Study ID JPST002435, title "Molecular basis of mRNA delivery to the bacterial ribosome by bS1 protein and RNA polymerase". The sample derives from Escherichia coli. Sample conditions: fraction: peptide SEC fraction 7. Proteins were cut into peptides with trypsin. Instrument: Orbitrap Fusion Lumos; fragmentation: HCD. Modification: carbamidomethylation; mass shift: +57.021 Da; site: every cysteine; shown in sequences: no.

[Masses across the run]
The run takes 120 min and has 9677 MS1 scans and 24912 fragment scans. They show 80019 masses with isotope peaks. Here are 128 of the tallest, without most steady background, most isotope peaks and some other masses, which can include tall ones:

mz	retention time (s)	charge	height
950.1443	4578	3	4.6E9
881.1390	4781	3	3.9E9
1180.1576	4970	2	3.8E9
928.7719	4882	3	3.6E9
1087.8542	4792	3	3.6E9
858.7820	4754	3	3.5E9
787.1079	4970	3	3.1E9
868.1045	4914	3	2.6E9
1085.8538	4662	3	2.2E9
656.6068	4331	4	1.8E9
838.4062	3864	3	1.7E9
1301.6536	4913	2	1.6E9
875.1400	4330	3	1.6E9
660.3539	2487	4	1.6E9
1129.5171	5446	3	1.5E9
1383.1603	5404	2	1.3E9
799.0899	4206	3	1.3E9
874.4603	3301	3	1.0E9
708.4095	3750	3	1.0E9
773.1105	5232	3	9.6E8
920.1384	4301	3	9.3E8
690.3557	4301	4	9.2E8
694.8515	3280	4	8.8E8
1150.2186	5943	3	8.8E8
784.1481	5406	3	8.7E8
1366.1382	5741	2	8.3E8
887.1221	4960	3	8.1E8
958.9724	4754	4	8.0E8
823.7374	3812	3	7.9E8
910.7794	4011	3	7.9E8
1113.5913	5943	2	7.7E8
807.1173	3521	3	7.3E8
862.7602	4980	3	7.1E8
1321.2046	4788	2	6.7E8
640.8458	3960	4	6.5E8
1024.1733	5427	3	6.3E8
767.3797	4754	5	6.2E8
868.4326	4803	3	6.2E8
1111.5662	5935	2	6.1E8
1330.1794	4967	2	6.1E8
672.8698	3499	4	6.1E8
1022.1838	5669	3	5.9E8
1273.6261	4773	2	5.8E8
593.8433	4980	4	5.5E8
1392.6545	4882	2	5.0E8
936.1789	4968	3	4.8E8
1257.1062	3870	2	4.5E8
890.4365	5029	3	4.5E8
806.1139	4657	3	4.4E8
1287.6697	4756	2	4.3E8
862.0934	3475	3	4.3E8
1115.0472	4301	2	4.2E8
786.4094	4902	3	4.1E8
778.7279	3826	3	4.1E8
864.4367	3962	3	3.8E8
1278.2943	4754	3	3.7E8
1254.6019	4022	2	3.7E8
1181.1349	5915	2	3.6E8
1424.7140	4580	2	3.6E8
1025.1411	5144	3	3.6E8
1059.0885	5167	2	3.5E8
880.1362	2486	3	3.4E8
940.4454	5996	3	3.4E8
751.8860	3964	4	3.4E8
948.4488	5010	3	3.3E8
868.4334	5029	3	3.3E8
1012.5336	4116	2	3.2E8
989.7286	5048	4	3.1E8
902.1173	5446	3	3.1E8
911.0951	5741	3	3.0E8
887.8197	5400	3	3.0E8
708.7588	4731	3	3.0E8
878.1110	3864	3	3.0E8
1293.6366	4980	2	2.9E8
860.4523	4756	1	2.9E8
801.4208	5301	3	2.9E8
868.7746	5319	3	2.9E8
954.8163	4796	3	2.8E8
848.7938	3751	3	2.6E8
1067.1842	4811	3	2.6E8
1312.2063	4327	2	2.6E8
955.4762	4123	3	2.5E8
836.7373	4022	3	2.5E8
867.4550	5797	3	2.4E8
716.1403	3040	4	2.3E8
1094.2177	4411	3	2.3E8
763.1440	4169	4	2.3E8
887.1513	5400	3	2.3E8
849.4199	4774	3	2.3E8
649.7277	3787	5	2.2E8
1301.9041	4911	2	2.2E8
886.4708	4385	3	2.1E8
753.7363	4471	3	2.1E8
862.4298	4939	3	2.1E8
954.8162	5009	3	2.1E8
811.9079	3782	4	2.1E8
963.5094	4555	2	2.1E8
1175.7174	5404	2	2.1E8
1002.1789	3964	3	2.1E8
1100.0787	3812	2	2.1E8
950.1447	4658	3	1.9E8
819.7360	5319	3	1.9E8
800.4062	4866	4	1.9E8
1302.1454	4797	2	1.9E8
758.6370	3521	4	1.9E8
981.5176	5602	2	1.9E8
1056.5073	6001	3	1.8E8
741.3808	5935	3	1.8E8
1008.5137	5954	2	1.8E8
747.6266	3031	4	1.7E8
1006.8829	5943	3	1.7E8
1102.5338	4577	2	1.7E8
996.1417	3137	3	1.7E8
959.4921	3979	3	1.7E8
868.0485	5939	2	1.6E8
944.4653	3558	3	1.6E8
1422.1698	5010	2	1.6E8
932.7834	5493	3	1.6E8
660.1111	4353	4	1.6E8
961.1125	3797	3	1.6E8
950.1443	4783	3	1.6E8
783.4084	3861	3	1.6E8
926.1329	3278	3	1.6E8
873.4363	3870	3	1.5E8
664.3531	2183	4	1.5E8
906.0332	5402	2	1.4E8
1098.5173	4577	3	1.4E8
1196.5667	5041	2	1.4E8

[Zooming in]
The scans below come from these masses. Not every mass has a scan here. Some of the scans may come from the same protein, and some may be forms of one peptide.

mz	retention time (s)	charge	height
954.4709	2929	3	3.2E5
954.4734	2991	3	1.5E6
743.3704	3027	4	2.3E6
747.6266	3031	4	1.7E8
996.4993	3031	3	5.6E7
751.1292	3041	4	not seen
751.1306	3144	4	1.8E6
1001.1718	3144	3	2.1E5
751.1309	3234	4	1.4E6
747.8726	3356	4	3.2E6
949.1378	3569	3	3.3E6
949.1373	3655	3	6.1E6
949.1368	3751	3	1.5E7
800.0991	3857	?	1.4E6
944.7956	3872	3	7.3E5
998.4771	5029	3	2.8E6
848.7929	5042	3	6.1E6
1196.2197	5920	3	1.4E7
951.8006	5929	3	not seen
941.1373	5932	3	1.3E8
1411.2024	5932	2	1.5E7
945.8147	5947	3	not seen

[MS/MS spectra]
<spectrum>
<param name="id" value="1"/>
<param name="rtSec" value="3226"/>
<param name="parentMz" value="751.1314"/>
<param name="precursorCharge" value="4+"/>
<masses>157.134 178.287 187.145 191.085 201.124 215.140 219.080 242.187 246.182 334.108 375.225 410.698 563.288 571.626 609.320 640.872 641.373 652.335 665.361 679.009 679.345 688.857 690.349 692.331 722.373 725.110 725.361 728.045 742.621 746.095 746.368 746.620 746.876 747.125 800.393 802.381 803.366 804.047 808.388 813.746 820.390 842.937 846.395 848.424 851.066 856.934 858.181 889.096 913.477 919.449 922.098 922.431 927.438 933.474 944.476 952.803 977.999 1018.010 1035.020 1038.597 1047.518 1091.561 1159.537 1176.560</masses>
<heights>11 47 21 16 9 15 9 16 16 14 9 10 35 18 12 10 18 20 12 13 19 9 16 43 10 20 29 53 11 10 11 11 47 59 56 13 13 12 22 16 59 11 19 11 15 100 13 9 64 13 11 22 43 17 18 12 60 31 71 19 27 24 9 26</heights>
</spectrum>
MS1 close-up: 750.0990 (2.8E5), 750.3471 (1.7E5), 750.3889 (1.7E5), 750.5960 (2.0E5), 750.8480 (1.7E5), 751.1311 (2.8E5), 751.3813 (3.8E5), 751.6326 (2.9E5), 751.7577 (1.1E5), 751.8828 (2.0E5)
Possible identities:
#1 RAVIESE[Methyl]NSAERDQLLENLQEGMEVK, 0.10
#2 RAVIE[Methyl]SENSAERDQLLENLQEGMEVK, 0.10
#3 RAVIESENSAE[Methyl]RDQLLENLQEGMEVK, 0.05
Explained peaks for the leading candidate:
ion	m/z
y2	246.182
y3	375.225
y5	563.288
y6	692.331
y7	820.390
y7²⁺	410.698
y8	933.474
y9	1047.518
y10	1176.560
b8	913.477
b14²⁺	800.393
b15²⁺	856.934
b15³⁺	571.626
b16³⁺	609.320
b17²⁺	977.999
b17³⁺	652.335
b18²⁺	1035.020
b18³⁺	690.349
b19²⁺	1091.561
b19³⁺	728.045
b21³⁺	813.746
b24³⁺	919.449
y7-H2O	802.381
y7-NH3	803.366
y10-NH3	1159.537
b15-NH3²⁺	848.424
p-NH3⁴⁺	746.876
p-NH3⁴⁺ isotope	747.125

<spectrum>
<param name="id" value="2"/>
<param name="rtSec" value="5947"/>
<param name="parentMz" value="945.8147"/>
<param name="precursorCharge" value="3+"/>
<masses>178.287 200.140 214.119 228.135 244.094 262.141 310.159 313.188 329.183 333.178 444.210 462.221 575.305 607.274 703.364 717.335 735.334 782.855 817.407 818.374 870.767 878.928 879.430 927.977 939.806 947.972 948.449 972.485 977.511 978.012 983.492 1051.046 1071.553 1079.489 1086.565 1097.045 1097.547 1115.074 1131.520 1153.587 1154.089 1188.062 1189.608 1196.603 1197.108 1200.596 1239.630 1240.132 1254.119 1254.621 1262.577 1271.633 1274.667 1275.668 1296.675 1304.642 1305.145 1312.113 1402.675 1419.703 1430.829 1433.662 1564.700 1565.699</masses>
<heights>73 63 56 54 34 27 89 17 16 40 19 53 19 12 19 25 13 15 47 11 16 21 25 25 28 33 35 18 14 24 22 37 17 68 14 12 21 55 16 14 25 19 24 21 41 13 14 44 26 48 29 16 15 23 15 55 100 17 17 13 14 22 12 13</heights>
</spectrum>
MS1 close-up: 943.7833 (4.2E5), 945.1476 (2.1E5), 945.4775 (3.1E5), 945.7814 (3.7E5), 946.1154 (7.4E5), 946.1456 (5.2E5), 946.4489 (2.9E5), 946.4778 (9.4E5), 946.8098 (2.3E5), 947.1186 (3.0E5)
Possible identities: no reliable match

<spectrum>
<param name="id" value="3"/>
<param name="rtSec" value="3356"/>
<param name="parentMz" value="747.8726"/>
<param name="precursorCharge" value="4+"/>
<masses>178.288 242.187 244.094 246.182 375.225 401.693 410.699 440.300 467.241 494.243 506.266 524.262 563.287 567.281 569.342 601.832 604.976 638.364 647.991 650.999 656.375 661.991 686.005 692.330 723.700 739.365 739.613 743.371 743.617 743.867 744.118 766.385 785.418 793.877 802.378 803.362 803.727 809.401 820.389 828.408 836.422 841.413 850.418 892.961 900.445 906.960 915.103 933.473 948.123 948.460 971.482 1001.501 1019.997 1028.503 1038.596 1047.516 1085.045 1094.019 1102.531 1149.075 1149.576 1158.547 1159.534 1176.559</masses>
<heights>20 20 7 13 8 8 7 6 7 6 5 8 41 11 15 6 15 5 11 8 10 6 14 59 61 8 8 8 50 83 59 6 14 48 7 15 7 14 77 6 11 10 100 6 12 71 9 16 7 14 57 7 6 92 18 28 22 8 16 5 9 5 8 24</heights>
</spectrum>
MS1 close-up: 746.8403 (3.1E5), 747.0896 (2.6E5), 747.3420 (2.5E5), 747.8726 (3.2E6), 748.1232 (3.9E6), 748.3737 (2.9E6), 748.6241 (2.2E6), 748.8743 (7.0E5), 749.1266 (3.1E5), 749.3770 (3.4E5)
Possible identities:
#1 RAVIESEN[Deamidated]SAERDQLLENLQEGMEVK, 0.98
Explained peaks:
ion	m/z
y2	246.182
y3	375.225
y4	506.266
y5	563.287
y6	692.330
y7	820.389
y7²⁺	410.699
y8	933.473
y8²⁺	467.241
y9	1047.516
y9²⁺	524.262
y10	1176.559
y17²⁺	1001.501
y19²⁺	1102.531
b4	440.300
b5	569.342
b6	656.375
b7	785.418
b8	900.445
b9²⁺	494.243
b14²⁺	793.877
b15²⁺	850.418
b15³⁺	567.281
b16²⁺	906.960
b16³⁺	604.976
b17²⁺	971.482
b17³⁺	647.991
b18²⁺	1028.503
b18³⁺	686.005
b19²⁺	1085.045
b19³⁺	723.700
b20²⁺	1149.075
b20³⁺	766.385
b21³⁺	809.401
b22³⁺	828.408
b24³⁺	915.103
b25³⁺	948.123
y7-H2O	802.378
y7-NH3	803.362
y7-H2O²⁺	401.693
y10-H2O	1158.547
y10-NH3	1159.534
y19-NH3²⁺	1094.019
b6-H2O	638.364
b15-H2O²⁺	841.413
b18-NH3²⁺	1019.997
p-H2O⁴⁺	743.371
p-NH3⁴⁺	743.617
int(DQ)	244.094
p-NH3⁴⁺ isotope	743.867
p-NH3⁴⁺ 2nd isotope	744.118
b25³⁺ isotope	948.460
b20²⁺ isotope	1149.576

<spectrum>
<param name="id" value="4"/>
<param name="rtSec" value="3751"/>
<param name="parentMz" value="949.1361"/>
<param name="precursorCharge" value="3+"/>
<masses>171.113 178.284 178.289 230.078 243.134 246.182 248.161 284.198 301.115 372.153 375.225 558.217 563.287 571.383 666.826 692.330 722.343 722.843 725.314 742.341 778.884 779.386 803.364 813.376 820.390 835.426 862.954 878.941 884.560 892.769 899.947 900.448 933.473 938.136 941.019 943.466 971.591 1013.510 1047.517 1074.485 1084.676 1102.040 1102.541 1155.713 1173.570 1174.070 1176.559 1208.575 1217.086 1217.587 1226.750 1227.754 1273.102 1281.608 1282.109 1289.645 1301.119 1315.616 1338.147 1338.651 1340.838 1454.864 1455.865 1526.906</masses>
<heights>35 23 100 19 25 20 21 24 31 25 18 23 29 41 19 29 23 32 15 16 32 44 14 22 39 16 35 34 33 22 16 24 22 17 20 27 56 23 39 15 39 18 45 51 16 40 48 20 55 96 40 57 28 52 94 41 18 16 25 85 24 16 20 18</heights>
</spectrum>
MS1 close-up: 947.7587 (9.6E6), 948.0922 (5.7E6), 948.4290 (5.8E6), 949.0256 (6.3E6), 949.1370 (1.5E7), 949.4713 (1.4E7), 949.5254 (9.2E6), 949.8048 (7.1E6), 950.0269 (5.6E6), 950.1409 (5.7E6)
Compared with scan 3, this peptide measures about 143.07 Da lighter. The peaks in common include scan 3's y2, y3, y5, y6, y7, y8, y9 and y10. Shifted by that mass, divided by the ion's charge: scan 3's b14²⁺ to 722.343 (b13²⁺ here), b15²⁺ to 778.884 (b14²⁺ here), b16²⁺ to 835.426 (b15²⁺ here), b17²⁺ to 899.947 (b16²⁺ here), b19²⁺ to 1013.510 (b18²⁺ here).
Possible identities:
#1 AVIESE[Methyl]NSAERDQLLENLQEGMEVK, 0.75
#2 AVIESENSAE[Methyl]RDQLLENLQEGMEVK, 0.05
Explained peaks for the leading candidate:
ion	m/z
y2	246.182
y3	375.225
y5	563.287
y6	692.330
y7	820.390
y8	933.473
y9	1047.517
y10	1176.559
y11	1289.645
y19²⁺	1102.040
y20²⁺	1173.570
y21²⁺	1217.086
y22²⁺	1281.608
y23²⁺	1338.147
b2	171.113
b3	284.198
b12	1315.616
b13²⁺	722.343
b14²⁺	778.884
b15²⁺	835.426
b16²⁺	899.947
b18²⁺	1013.510
y7-NH3	803.364
y21-NH3²⁺	1208.575
y22-NH3²⁺	1273.102
p-NH3³⁺	943.466
b13²⁺ isotope	722.843
b14²⁺ isotope	779.386
b16²⁺ isotope	900.448
y19²⁺ isotope	1102.541
y20²⁺ isotope	1174.070
y21²⁺ isotope	1217.587
y22²⁺ isotope	1282.109

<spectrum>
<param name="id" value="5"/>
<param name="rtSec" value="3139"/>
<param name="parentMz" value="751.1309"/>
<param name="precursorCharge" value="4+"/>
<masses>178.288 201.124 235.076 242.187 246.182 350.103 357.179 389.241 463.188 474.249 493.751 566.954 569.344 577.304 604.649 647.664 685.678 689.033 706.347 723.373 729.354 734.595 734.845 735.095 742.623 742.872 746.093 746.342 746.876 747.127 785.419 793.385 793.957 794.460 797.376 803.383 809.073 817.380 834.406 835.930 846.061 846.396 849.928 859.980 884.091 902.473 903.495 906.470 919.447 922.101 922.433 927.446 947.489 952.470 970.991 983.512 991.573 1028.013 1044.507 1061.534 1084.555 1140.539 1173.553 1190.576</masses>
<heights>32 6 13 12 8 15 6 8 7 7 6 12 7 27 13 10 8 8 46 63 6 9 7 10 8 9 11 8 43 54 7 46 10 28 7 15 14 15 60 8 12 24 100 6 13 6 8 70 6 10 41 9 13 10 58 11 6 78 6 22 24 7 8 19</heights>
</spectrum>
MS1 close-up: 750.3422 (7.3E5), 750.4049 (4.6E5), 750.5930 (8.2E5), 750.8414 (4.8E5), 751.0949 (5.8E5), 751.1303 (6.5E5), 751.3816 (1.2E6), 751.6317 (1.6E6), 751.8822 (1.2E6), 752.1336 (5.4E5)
Relative to scan 3, this peptide measures about 13.03 Da heavier. The peaks in common include scan 3's b5, b7 and y2. Moved by the same mass, divided by the ion's charge: that scan's b24³⁺ to 919.447, b25³⁺ to 952.470.
Possible identities:
#1 RAVIESENSAERDQLLENLQEGME[Methyl]VK, 0.85
Explained peaks:
ion	m/z
y2	246.182
y3	389.241
y5	577.304
y6	706.347
y7	834.406
y8	947.489
y8²⁺	474.249
y9	1061.534
y10	1190.576
b5	569.344
b7	785.419
b9²⁺	493.751
b13²⁺	729.354
b14²⁺	793.385
b15²⁺	849.928
b15³⁺	566.954
b16²⁺	906.470
b16³⁺	604.649
b17²⁺	970.991
b17³⁺	647.664
b18²⁺	1028.013
b18³⁺	685.678
b19²⁺	1084.555
b19³⁺	723.373
b21³⁺	809.073
b24³⁺	919.447
b25³⁺	952.470
y7-NH3	817.380
y9-NH3	1044.507
p-NH3⁴⁺	746.876
int(DQL)	357.179
p-NH3⁴⁺ isotope	747.127

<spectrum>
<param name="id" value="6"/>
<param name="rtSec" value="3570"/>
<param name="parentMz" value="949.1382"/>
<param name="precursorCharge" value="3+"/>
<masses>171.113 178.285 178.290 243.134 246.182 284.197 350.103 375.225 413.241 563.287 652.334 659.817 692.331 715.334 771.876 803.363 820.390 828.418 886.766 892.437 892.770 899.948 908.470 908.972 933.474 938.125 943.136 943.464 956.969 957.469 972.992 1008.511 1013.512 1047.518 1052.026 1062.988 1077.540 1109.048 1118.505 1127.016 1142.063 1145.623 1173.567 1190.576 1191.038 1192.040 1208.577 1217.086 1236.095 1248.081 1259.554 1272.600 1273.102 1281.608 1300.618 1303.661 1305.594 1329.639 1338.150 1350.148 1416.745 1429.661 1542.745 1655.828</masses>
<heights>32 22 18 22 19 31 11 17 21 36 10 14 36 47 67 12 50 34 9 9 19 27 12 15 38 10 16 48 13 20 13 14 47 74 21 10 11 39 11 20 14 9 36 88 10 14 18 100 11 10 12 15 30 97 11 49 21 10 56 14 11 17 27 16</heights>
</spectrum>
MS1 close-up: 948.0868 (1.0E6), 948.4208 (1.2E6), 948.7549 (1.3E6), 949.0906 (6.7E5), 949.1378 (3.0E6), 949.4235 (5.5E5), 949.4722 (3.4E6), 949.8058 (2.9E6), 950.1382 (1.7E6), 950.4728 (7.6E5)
Relative to scan 5, the neutral mass is about 156.10 Da lighter. Shared peaks include scan 5's y2 and y10. Shifted by that mass, divided by the ion's charge: scan 5's b5 to 413.241 (b4 here), b14²⁺ to 715.334 (b13²⁺ here), b15²⁺ to 771.876 (b14²⁺ here), b16²⁺ to 828.418 (b15²⁺ here).
Possible identities:
#1 AVIESENSAERDQLLE[Methyl]NLQEGMEVK, 0.90
Explained peaks:
ion	m/z
y2	246.182
y3	375.225
y5	563.287
y6	692.331
y7	820.390
y8	933.474
y9	1047.518
y10	1190.576
y11	1303.661
y11²⁺	652.334
y12	1416.745
y15²⁺	908.470
y16²⁺	972.992
y17²⁺	1008.511
y18²⁺	1052.026
y19²⁺	1109.048
y20²⁺	1173.567
y21²⁺	1217.086
y22²⁺	1281.608
y23²⁺	1338.150
y23³⁺	892.437
b2	171.113
b3	284.197
b4	413.241
b13	1429.661
b13²⁺	715.334
b14	1542.745
b14²⁺	771.876
b15	1655.828
b15²⁺	828.418
b16²⁺	899.948
b17²⁺	956.969
b18²⁺	1013.512
b19²⁺	1077.540
b20²⁺	1142.063
b22²⁺	1236.095
b23²⁺	1300.618
b24²⁺	1350.148
y7-NH3	803.363
y21-NH3²⁺	1208.577
y22-H2O²⁺	1272.600
y22-NH3²⁺	1273.102
y23-NH3²⁺	1329.639
p-H2O³⁺	943.136
p-NH3³⁺	943.464
int(IE)	243.134
y23³⁺ isotope	892.770
y15²⁺ isotope	908.972
b17²⁺ isotope	957.469

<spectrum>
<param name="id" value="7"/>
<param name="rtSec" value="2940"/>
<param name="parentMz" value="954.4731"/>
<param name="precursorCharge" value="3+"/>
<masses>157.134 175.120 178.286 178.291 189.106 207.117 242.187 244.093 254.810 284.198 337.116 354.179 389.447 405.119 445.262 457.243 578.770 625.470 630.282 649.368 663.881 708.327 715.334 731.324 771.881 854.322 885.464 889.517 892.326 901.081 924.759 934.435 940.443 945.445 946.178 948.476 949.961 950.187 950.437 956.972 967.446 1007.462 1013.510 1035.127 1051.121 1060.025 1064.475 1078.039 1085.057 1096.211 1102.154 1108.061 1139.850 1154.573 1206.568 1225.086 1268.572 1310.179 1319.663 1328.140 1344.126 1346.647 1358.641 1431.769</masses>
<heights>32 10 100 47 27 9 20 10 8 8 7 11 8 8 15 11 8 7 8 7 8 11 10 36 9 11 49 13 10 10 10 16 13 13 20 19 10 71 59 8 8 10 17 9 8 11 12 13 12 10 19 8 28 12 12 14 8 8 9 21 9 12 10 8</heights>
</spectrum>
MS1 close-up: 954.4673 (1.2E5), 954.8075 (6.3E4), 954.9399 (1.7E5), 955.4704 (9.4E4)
Possible identities:
#1 AVIESENSAERDQLLE[Methyl]NLQEGM[Oxidation]EVK, 0.35
Explained peaks:
ion	m/z
y6	708.327
y10	1206.568
y11	1319.663
y18²⁺	1060.025
y21²⁺	1225.086
b3	284.198
b13²⁺	715.334
b14²⁺	771.881
b17²⁺	956.972
b18²⁺	1013.510
p-H2O³⁺	948.476

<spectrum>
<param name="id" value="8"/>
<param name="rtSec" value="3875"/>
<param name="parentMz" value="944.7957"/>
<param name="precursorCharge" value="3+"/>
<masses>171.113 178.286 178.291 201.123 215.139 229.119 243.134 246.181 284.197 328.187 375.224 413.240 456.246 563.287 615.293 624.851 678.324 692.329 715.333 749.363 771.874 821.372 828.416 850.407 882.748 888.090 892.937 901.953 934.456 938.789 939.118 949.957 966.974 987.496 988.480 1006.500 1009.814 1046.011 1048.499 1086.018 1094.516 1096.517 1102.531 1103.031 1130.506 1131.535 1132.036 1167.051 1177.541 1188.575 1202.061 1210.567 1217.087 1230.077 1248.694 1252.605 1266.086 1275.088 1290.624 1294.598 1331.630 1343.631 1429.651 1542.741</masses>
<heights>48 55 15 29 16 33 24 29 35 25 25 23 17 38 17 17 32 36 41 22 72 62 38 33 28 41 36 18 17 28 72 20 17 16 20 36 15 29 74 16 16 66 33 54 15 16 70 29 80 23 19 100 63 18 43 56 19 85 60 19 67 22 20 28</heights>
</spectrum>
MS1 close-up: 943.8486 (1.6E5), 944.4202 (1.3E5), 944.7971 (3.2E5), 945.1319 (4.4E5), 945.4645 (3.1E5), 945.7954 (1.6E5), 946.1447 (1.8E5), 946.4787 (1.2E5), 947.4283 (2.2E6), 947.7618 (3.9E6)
Compared with scan 3, this peptide measures about 156.10 Da lighter. Recurring here: that scan's y2, y3, y5, y6 and y19²⁺. Moved by the same mass: that scan's b4 to 284.197 (b3 here), b5 to 413.240 (b4 here).
Possible identities:
#1 AVIESENSAERDQLLENLQ[Deamidated]EGMEVK, 0.99
Explained peaks:
ion	m/z
y2	246.181
y3	375.224
y5	563.287
y6	692.329
y7	821.372
y8	934.456
y9	1048.499
y10	1177.541
y11	1290.624
y15²⁺	901.953
y19²⁺	1102.531
y20²⁺	1167.051
y21²⁺	1210.567
y22²⁺	1275.088
y23²⁺	1331.630
y23³⁺	888.090
b2	171.113
b3	284.197
b4	413.240
b13	1429.651
b13²⁺	715.333
b14	1542.741
b14²⁺	771.874
b15²⁺	828.416
b16²⁺	892.937
b17²⁺	949.957
b18²⁺	1006.500
b24²⁺	1343.631
y21-NH3²⁺	1202.061
y22-H2O²⁺	1266.086
p-H2O³⁺	938.789
p-NH3³⁺	939.118
int(EV-CO)	201.123
int(IE-CO)	215.139
int(EV)	229.119
int(IE)	243.134
y19²⁺ isotope	1103.031

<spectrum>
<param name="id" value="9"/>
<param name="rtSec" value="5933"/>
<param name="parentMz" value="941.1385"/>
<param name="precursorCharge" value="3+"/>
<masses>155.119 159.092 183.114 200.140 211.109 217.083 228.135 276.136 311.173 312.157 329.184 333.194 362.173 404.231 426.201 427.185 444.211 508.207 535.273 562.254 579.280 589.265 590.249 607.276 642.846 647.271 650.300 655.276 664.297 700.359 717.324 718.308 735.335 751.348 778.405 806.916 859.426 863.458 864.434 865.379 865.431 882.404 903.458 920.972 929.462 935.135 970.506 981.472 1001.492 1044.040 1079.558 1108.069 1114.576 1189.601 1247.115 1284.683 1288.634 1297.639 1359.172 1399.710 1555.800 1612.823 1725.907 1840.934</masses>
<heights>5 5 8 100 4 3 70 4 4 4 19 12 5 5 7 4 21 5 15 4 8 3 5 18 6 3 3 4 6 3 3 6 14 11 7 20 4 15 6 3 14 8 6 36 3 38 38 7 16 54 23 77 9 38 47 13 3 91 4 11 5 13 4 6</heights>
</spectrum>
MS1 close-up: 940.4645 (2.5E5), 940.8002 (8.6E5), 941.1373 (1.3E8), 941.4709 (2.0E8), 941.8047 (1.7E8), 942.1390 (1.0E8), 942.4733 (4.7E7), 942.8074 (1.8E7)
Possible identities:
#1 NLTDYGAFVDLGGVDGLLHITDMAWK, 0.99
Explained peaks:
ion	m/z
y2	333.194
y3	404.231
y4	535.273
y5	650.300
y6	751.348
y7	864.434
y8	1001.492
y9	1114.576
y11	1284.683
y11²⁺	642.846
y12	1399.710
y12²⁺	700.359
y14	1555.800
y14²⁺	778.405
y15	1612.823
y15²⁺	806.916
y16	1725.907
y16²⁺	863.458
y17	1840.934
y17²⁺	920.972
y18²⁺	970.506
y19²⁺	1044.040
y20²⁺	1079.558
y21²⁺	1108.069
y22²⁺	1189.601
y23²⁺	1247.115
y24²⁺	1297.639
y24³⁺	865.431
b2	228.135
b3	329.184
b4	444.211
b5	607.276
b6	664.297
b7	735.335
b8	882.404
b9	981.472
y24-H2O²⁺	1288.634
b2-NH3	211.109
b3-H2O	311.173
b3-NH3	312.157
b4-H2O	426.201
b4-NH3	427.185
b5-H2O	589.265
b5-NH3	590.249
b6-NH3	647.271
b7-H2O	717.324
b7-NH3	718.308
b8-NH3	865.379
a2	200.140
a5	579.280
p-H2O³⁺	935.135
int(TD)	217.083
int(GAF)	276.136
int(FVD)	362.173
imm(W)	159.092

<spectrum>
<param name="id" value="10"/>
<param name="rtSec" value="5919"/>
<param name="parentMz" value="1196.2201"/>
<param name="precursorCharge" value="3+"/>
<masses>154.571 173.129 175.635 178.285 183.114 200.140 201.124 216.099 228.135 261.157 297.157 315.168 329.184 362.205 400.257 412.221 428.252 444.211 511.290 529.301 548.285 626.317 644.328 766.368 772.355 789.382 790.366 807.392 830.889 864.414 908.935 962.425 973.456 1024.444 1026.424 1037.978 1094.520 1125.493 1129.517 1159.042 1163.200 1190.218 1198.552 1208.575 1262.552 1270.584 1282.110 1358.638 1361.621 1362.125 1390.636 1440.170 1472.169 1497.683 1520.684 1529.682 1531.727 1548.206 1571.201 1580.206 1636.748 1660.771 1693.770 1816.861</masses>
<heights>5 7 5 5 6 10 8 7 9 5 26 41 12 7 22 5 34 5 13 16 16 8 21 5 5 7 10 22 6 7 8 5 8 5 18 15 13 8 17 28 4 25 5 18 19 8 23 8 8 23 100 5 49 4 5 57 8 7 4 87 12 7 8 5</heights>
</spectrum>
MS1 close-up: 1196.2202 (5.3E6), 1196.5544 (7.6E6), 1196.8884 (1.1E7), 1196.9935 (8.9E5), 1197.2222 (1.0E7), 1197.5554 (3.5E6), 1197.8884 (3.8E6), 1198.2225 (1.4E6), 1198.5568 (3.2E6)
Possible identities:
#1 VTNLTDYGCFVEIEEGVEGLVHVSEM[Oxidation]DWTNK, 0.99
Explained peaks:
ion	m/z
y2	261.157
y3	362.205
y4	548.285
y8	1026.424
y9	1125.493
y10	1262.552
y11	1361.621
y13	1531.727
y13²⁺	766.368
y14	1660.771
y14²⁺	830.889
y16	1816.861
y16²⁺	908.935
y17²⁺	973.456
y18²⁺	1037.978
y19²⁺	1094.520
y20²⁺	1159.042
y21²⁺	1208.575
y22²⁺	1282.110
y23²⁺	1362.125
y24²⁺	1390.636
y25²⁺	1472.169
y26²⁺	1529.682
y27²⁺	1580.206
y28²⁺	1636.748
y29²⁺	1693.770
y29³⁺	1129.517
y30³⁺	1163.200
b2	201.124
b3	315.168
b4	428.252
b5	529.301
b6	644.328
b7	807.392
b8	864.414
b9	1024.444
b11	1270.584
y8-CH4SO	962.425
y10-CH4SO	1198.552
y24-CH4SO²⁺	1358.638
y25-CH4SO²⁺	1440.170
y26-CH4SO²⁺	1497.683
y26-H2O²⁺	1520.684
y27-CH4SO²⁺	1548.206
y27-H2O²⁺	1571.201
b2-H2O	183.114
b3-H2O	297.157
b5-H2O	511.290
b6-H2O	626.317
b7-H2O	789.382
b7-NH3	790.366
a2	173.129
a4	400.257
p-H2O³⁺	1190.218
int(NL-CO)	200.140
int(TN)	216.099
int(NL)	228.135
int(TNL)	329.184
int(NLTD)	444.211

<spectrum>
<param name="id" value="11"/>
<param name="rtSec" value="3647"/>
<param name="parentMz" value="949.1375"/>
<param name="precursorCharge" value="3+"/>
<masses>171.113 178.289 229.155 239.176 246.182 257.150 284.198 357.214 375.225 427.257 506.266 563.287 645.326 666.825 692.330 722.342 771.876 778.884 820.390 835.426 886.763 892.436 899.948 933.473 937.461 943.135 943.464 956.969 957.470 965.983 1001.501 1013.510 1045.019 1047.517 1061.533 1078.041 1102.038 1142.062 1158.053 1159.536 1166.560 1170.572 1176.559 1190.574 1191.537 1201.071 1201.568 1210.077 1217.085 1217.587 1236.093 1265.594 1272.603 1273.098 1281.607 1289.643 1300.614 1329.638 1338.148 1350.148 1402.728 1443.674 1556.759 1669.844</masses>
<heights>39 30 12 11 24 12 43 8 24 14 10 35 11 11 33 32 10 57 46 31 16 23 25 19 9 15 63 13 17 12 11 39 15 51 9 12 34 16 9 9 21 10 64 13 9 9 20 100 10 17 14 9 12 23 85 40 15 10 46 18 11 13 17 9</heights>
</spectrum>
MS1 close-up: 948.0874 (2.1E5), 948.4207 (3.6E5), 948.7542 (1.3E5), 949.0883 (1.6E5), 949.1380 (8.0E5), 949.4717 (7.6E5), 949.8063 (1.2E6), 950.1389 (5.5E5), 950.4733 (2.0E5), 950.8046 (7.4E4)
The same precursor as scan 6. A modification may sit on another residue here, which would move the fragments between the two sites. Shared peaks include that scan's y5, y6, y7, y8, y9, y22²⁺, y23²⁺ and y23³⁺.
Possible identities:
#1 AVIE[Methyl]SENSAERDQLLENLQEGMEVK, 0.90
Explained peaks:
ion	m/z
y2	246.182
y3	375.225
y4	506.266
y5	563.287
y6	692.330
y7	820.390
y8	933.473
y9	1047.517
y10	1176.559
y11	1289.643
y11²⁺	645.326
y12	1402.728
y16²⁺	965.983
y17²⁺	1001.501
y18²⁺	1045.019
y19²⁺	1102.038
y20²⁺	1166.560
y21²⁺	1210.077
y22²⁺	1281.607
y23²⁺	1338.148
y23³⁺	892.436
b2	171.113
b3	284.198
b4	427.257
b13	1443.674
b13²⁺	722.342
b14	1556.759
b14²⁺	778.884
b15	1669.844
b15²⁺	835.426
b16²⁺	899.948
b17²⁺	956.969
b18²⁺	1013.510
b20²⁺	1142.062
b21²⁺	1170.572
b22²⁺	1236.093
b23²⁺	1300.614
b24²⁺	1350.148
y2-NH3	229.155
y3-H2O	357.214
y10-NH3	1159.536
y16-NH3²⁺	957.470
y20-NH3²⁺	1158.053
y21-H2O²⁺	1201.071
y21-NH3²⁺	1201.568
y22-NH3²⁺	1273.098
y23-NH3²⁺	1329.638
p-H2O³⁺	943.135
p-NH3³⁺	943.464
int(IE[Methyl])	257.150

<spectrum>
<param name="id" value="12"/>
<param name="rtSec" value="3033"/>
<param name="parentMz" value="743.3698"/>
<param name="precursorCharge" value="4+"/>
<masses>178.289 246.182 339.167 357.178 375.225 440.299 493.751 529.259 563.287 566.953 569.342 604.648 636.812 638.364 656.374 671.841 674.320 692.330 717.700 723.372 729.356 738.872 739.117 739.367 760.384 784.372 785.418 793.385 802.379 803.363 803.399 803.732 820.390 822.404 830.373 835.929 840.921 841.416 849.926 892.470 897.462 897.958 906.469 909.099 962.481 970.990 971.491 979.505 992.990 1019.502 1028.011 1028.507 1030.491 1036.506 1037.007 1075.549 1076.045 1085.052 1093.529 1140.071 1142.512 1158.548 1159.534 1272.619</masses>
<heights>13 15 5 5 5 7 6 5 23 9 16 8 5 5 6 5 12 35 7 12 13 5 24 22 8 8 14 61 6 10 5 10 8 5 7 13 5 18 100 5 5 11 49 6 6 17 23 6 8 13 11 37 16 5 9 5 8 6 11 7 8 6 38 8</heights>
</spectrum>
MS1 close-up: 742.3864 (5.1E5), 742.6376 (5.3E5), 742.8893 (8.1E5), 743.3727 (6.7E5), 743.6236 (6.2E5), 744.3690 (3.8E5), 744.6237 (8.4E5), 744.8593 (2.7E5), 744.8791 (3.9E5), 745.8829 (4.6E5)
Compared with scan 3, this peptide measures about 18.01 Da lighter. Recurring here: that scan's b5, b6, b7, y2, y3, y5, y6 and y7. Shifted by that mass, divided by the ion's charge: scan 3's b18²⁺ to 1019.502, b19²⁺ to 1076.045, b19³⁺ to 717.700, b20²⁺ to 1140.071, b20³⁺ to 760.384.
Possible identities:
#1 RAVIESENSAERDQLLEN[Ammonia-loss]LQEGMEVK, 0.75
Explained peaks:
ion	m/z
y2	246.182
y3	375.225
y5	563.287
y6	692.330
y7	820.390
y9	1030.491
y10	1159.534
y11	1272.619
y11²⁺	636.812
y17²⁺	992.990
y18²⁺	1036.506
y19²⁺	1093.529
b4	440.299
b5	569.342
b6	656.374
b7	785.418
b9²⁺	493.751
b12²⁺	671.841
b13²⁺	729.356
b14²⁺	793.385
b15²⁺	849.926
b15³⁺	566.953
b16²⁺	906.469
b16³⁺	604.648
b17²⁺	970.990
b18²⁺	1019.502
b19²⁺	1076.045
b19³⁺	717.700
b20²⁺	1140.071
b20³⁺	760.384
b21³⁺	803.399
b22³⁺	822.404
b24³⁺	909.099
y6-H2O	674.320
y7-H2O	802.379
y7-NH3	803.363
y10-NH3	1142.512
b6-H2O	638.364
b14-H2O²⁺	784.372
b15-H2O²⁺	840.921
b15-NH3²⁺	841.416
b16-H2O²⁺	897.462
b16-NH3²⁺	897.958
b17-NH3²⁺	962.481
p-H2O⁴⁺	738.872
p-NH3⁴⁺	739.117
int(N[Ammonia-loss]LQ)	339.167
int(DQL)	357.178
p-NH3⁴⁺ isotope	739.367
b21³⁺ isotope	803.732
b17²⁺ isotope	971.491
y18²⁺ isotope	1037.007

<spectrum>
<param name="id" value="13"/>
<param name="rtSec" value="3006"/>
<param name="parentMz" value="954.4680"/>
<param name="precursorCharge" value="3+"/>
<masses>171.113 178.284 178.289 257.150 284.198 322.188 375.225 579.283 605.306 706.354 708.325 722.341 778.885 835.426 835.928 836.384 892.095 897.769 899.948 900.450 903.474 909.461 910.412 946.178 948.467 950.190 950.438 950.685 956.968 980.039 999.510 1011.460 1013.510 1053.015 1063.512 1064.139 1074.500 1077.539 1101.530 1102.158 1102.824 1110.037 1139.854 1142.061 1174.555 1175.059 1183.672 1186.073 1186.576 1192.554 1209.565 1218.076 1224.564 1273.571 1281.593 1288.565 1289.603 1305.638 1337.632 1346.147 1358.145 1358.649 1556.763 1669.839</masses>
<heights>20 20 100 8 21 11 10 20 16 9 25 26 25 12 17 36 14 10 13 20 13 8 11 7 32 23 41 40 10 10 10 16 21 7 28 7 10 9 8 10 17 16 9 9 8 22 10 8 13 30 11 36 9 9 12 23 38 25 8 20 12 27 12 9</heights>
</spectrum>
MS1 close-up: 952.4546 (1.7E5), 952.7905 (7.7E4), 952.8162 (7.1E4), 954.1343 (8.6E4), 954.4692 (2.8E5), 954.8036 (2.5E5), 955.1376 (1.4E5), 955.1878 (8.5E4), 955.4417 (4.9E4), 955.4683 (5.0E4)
Relative to scan 6, this peptide measures about 15.99 Da heavier. Shared peaks include scan 6's b2, b3, b16²⁺, b17²⁺, b18²⁺, b19²⁺, b20²⁺ and y3. Moved by the same mass, divided by the ion's charge: that scan's b24²⁺ to 1358.145, y5 to 579.283, y6 to 708.325, y7 to 836.384, y9 to 1063.512.
Possible identities:
#1 AVIE[Methyl]SENSAERDQLLENLQEGM[Oxidation]EVK, 0.85
Explained peaks:
ion	m/z
y3	375.225
y5	579.283
y6	708.325
y7	836.384
y9	1063.512
y10	1192.554
y11	1305.638
y15²⁺	909.461
y18²⁺	1053.015
y19²⁺	1110.037
y20²⁺	1174.555
y21²⁺	1218.076
y22²⁺	1289.603
y23²⁺	1346.147
y23³⁺	897.769
b2	171.113
b3	284.198
b13²⁺	722.341
b14	1556.763
b14²⁺	778.885
b15	1669.839
b15²⁺	835.426
b16²⁺	899.948
b17²⁺	956.968
b18²⁺	1013.510
b19²⁺	1077.539
b20²⁺	1142.061
b24²⁺	1358.145
y9-CH4SO	999.510
y15-H2O²⁺	900.450
y19-NH3²⁺	1101.530
y21-CH4SO²⁺	1186.073
y21-NH3²⁺	1209.565
y23-NH3²⁺	1337.632
p-H2O³⁺	948.467
int(IE[Methyl])	257.150
b15²⁺ isotope	835.928
y20²⁺ isotope	1175.059
y21-CH4SO²⁺ isotope	1186.576
b24²⁺ isotope	1358.649

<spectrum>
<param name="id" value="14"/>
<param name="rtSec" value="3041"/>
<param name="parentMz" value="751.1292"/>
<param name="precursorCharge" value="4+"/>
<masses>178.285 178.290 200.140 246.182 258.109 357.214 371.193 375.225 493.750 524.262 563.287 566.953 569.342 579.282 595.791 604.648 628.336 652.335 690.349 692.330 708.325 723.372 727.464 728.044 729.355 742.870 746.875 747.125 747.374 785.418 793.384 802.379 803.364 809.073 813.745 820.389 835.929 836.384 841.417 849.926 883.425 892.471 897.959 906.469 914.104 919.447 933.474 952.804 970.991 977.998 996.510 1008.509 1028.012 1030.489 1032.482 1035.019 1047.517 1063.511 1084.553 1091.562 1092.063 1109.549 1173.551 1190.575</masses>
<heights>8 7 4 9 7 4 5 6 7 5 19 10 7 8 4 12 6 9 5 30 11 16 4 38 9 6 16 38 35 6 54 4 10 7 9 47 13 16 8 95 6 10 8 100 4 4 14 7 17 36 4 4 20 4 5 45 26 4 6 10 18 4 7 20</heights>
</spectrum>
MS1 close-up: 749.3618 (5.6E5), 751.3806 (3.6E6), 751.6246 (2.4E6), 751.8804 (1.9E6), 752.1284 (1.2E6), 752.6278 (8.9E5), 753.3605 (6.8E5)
The same precursor as scan 5, but 2 min earlier. A modification may sit on another residue here, which would move the fragments between the two sites. Shared peaks include scan 5's b14²⁺, b15²⁺, b15³⁺, b16²⁺, b16³⁺, b24³⁺, y2 and y10.
Possible identities:
#1 RAVIESENSAERDQLLE[Methyl]NLQEGMEVK, 0.90
Explained peaks:
ion	m/z
y2	246.182
y3	375.225
y5	563.287
y6	692.330
y7	820.389
y8	933.474
y9	1047.517
y9²⁺	524.262
y10	1190.575
y10²⁺	595.791
y11²⁺	652.335
y17²⁺	1008.509
b5	569.342
b7	785.418
b9²⁺	493.750
b13²⁺	729.355
b14²⁺	793.384
b15²⁺	849.926
b15³⁺	566.953
b16²⁺	906.469
b16³⁺	604.648
b17²⁺	977.998
b18²⁺	1035.019
b18³⁺	690.349
b19²⁺	1091.562
b19³⁺	728.044
b21³⁺	813.745
b24³⁺	919.447
y3-H2O	357.214
y7-H2O	802.379
y7-NH3	803.364
y9-NH3	1030.489
b15-NH3²⁺	841.417
b16-NH3²⁺	897.959
p-NH3⁴⁺	746.875
int(E[Methyl]N)	258.109
int(LE[Methyl]N)	371.193
p-NH3⁴⁺ isotope	747.125
p-NH3⁴⁺ 2nd isotope	747.374
b19²⁺ isotope	1092.063

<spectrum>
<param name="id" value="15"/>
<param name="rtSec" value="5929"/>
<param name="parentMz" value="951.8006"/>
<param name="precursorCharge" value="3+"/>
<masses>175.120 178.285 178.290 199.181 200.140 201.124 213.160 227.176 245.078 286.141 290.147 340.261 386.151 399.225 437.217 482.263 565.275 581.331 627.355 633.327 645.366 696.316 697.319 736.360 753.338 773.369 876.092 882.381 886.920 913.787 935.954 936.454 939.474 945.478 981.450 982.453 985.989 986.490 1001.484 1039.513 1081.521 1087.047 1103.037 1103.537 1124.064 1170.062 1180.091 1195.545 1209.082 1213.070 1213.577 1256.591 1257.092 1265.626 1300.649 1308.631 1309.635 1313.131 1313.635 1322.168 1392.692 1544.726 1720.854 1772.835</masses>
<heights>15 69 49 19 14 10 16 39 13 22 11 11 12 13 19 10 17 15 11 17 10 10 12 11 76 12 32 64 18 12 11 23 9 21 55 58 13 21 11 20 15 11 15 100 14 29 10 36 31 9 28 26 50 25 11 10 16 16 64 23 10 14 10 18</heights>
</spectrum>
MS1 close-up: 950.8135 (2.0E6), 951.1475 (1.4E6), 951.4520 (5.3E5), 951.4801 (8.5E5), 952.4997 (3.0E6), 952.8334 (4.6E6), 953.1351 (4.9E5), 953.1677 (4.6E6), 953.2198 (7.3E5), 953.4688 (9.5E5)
Possible identities: not identified

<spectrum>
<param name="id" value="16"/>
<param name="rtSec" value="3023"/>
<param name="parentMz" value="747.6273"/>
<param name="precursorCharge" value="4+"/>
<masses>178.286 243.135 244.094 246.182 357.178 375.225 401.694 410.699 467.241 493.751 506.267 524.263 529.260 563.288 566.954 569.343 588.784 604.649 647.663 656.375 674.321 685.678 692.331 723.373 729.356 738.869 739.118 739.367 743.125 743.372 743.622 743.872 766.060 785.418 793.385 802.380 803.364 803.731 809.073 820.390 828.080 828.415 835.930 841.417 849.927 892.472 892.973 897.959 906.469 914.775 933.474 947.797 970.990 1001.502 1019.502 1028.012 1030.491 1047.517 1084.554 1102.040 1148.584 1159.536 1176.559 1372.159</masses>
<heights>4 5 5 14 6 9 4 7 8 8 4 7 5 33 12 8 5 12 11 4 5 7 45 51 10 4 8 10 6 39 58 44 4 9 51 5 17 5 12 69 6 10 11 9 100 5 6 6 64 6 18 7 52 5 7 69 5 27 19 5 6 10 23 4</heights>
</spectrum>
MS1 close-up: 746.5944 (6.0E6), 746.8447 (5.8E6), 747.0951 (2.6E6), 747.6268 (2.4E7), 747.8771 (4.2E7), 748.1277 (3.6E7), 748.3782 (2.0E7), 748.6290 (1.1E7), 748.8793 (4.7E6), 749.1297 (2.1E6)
Relative to scan 3, this peptide measures about 0.98 Da lighter. Recurring here: that scan's y7, y7²⁺, y8, y8²⁺, y9, y9²⁺, y10 and y17²⁺. Shifted by that mass, divided by the ion's charge: scan 3's b9²⁺ to 493.751, b14²⁺ to 793.385, b15²⁺ to 849.927, b15³⁺ to 566.954, b16²⁺ to 906.469.
Possible identities:
#1 RAVIESENSAERDQLLENLQEGMEVK, 0.99
Explained peaks:
ion	m/z
y2	246.182
y3	375.225
y4	506.267
y5	563.288
y6	692.331
y7	820.390
y7²⁺	410.699
y8	933.474
y8²⁺	467.241
y9	1047.517
y9²⁺	524.263
y10	1176.559
y10²⁺	588.784
y17²⁺	1001.502
y19²⁺	1102.040
b5	569.343
b6	656.375
b7	785.418
b9²⁺	493.751
b13²⁺	729.356
b14²⁺	793.385
b15²⁺	849.927
b15³⁺	566.954
b16²⁺	906.469
b16³⁺	604.649
b17²⁺	970.990
b17³⁺	647.663
b18²⁺	1028.012
b18³⁺	685.678
b19²⁺	1084.554
b19³⁺	723.373
b20²⁺	1148.584
b20³⁺	766.060
b21³⁺	809.073
b22³⁺	828.080
b24³⁺	914.775
b25³⁺	947.797
y6-H2O	674.321
y7-H2O	802.380
y7-NH3	803.364
y7-H2O²⁺	401.694
y9-NH3	1030.491
y10-NH3	1159.536
y24-NH3²⁺	1372.159
b15-NH3²⁺	841.417
b16-NH3²⁺	897.959
b18-NH3²⁺	1019.502
p-H2O⁴⁺	743.125
p-NH3⁴⁺	743.372
int(IE)	243.135
int(EN)	244.094
int(DQL)	357.178
p-NH3⁴⁺ isotope	743.622
p-NH3⁴⁺ 2nd isotope	743.872
b22³⁺ isotope	828.415

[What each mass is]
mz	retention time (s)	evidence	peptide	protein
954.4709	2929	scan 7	AVIESENSAERDQLLE[Methyl]NLQEGM[Oxidation]EVK (only a guess)	rpsA, if the peptide is right
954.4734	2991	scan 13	AVIE[Methyl]SENSAERDQLLENLQEGM[Oxidation]EVK	rpsA
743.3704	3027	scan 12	RAVIESENSAERDQLLEN[Ammonia-loss]LQEGMEVK (uncertain)	rpsA, if the peptide is right
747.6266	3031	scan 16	RAVIESENSAERDQLLENLQEGMEVK	rpsA
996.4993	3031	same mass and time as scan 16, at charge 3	RAVIESENSAERDQLLENLQEGMEVK	rpsA
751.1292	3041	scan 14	RAVIESENSAERDQLLE[Methyl]NLQEGMEVK	rpsA
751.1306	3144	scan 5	RAVIESENSAERDQLLENLQEGME[Methyl]VK	rpsA
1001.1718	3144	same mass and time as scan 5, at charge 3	RAVIESENSAERDQLLENLQEGME[Methyl]VK	rpsA
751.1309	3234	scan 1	RAVIESE[Methyl]NSAERDQLLENLQEGMEVK (only a guess)	rpsA, if the peptide is right
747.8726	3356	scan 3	RAVIESEN[Deamidated]SAERDQLLENLQEGMEVK	rpsA
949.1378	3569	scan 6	AVIESENSAERDQLLE[Methyl]NLQEGMEVK	rpsA
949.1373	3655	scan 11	AVIE[Methyl]SENSAERDQLLENLQEGMEVK	rpsA
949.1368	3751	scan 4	AVIESE[Methyl]NSAERDQLLENLQEGMEVK (site uncertain)	rpsA
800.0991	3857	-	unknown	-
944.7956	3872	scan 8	AVIESENSAERDQLLENLQ[Deamidated]EGMEVK	rpsA
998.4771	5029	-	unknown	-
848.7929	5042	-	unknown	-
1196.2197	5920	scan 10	VTNLTDYGCFVEIEEGVEGLVHVSEM[Oxidation]DWTNK	rpsA
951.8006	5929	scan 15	unknown	-
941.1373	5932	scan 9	NLTDYGAFVDLGGVDGLLHITDMAWK	rpsA
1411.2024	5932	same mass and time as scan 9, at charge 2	NLTDYGAFVDLGGVDGLLHITDMAWK	rpsA
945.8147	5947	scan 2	unknown	-

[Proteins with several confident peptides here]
- Scans 3, 4, 5, 6, 8, 9, 10, 11, 13, 14 and 16: 4 peptides of Small ribosomal subunit protein bS1 (rpsA, P0AG69). These scans cover residues 171-196, 201-226 and 284-314 of its 557 residues. Scans 1, 7 and 12 may belong here too.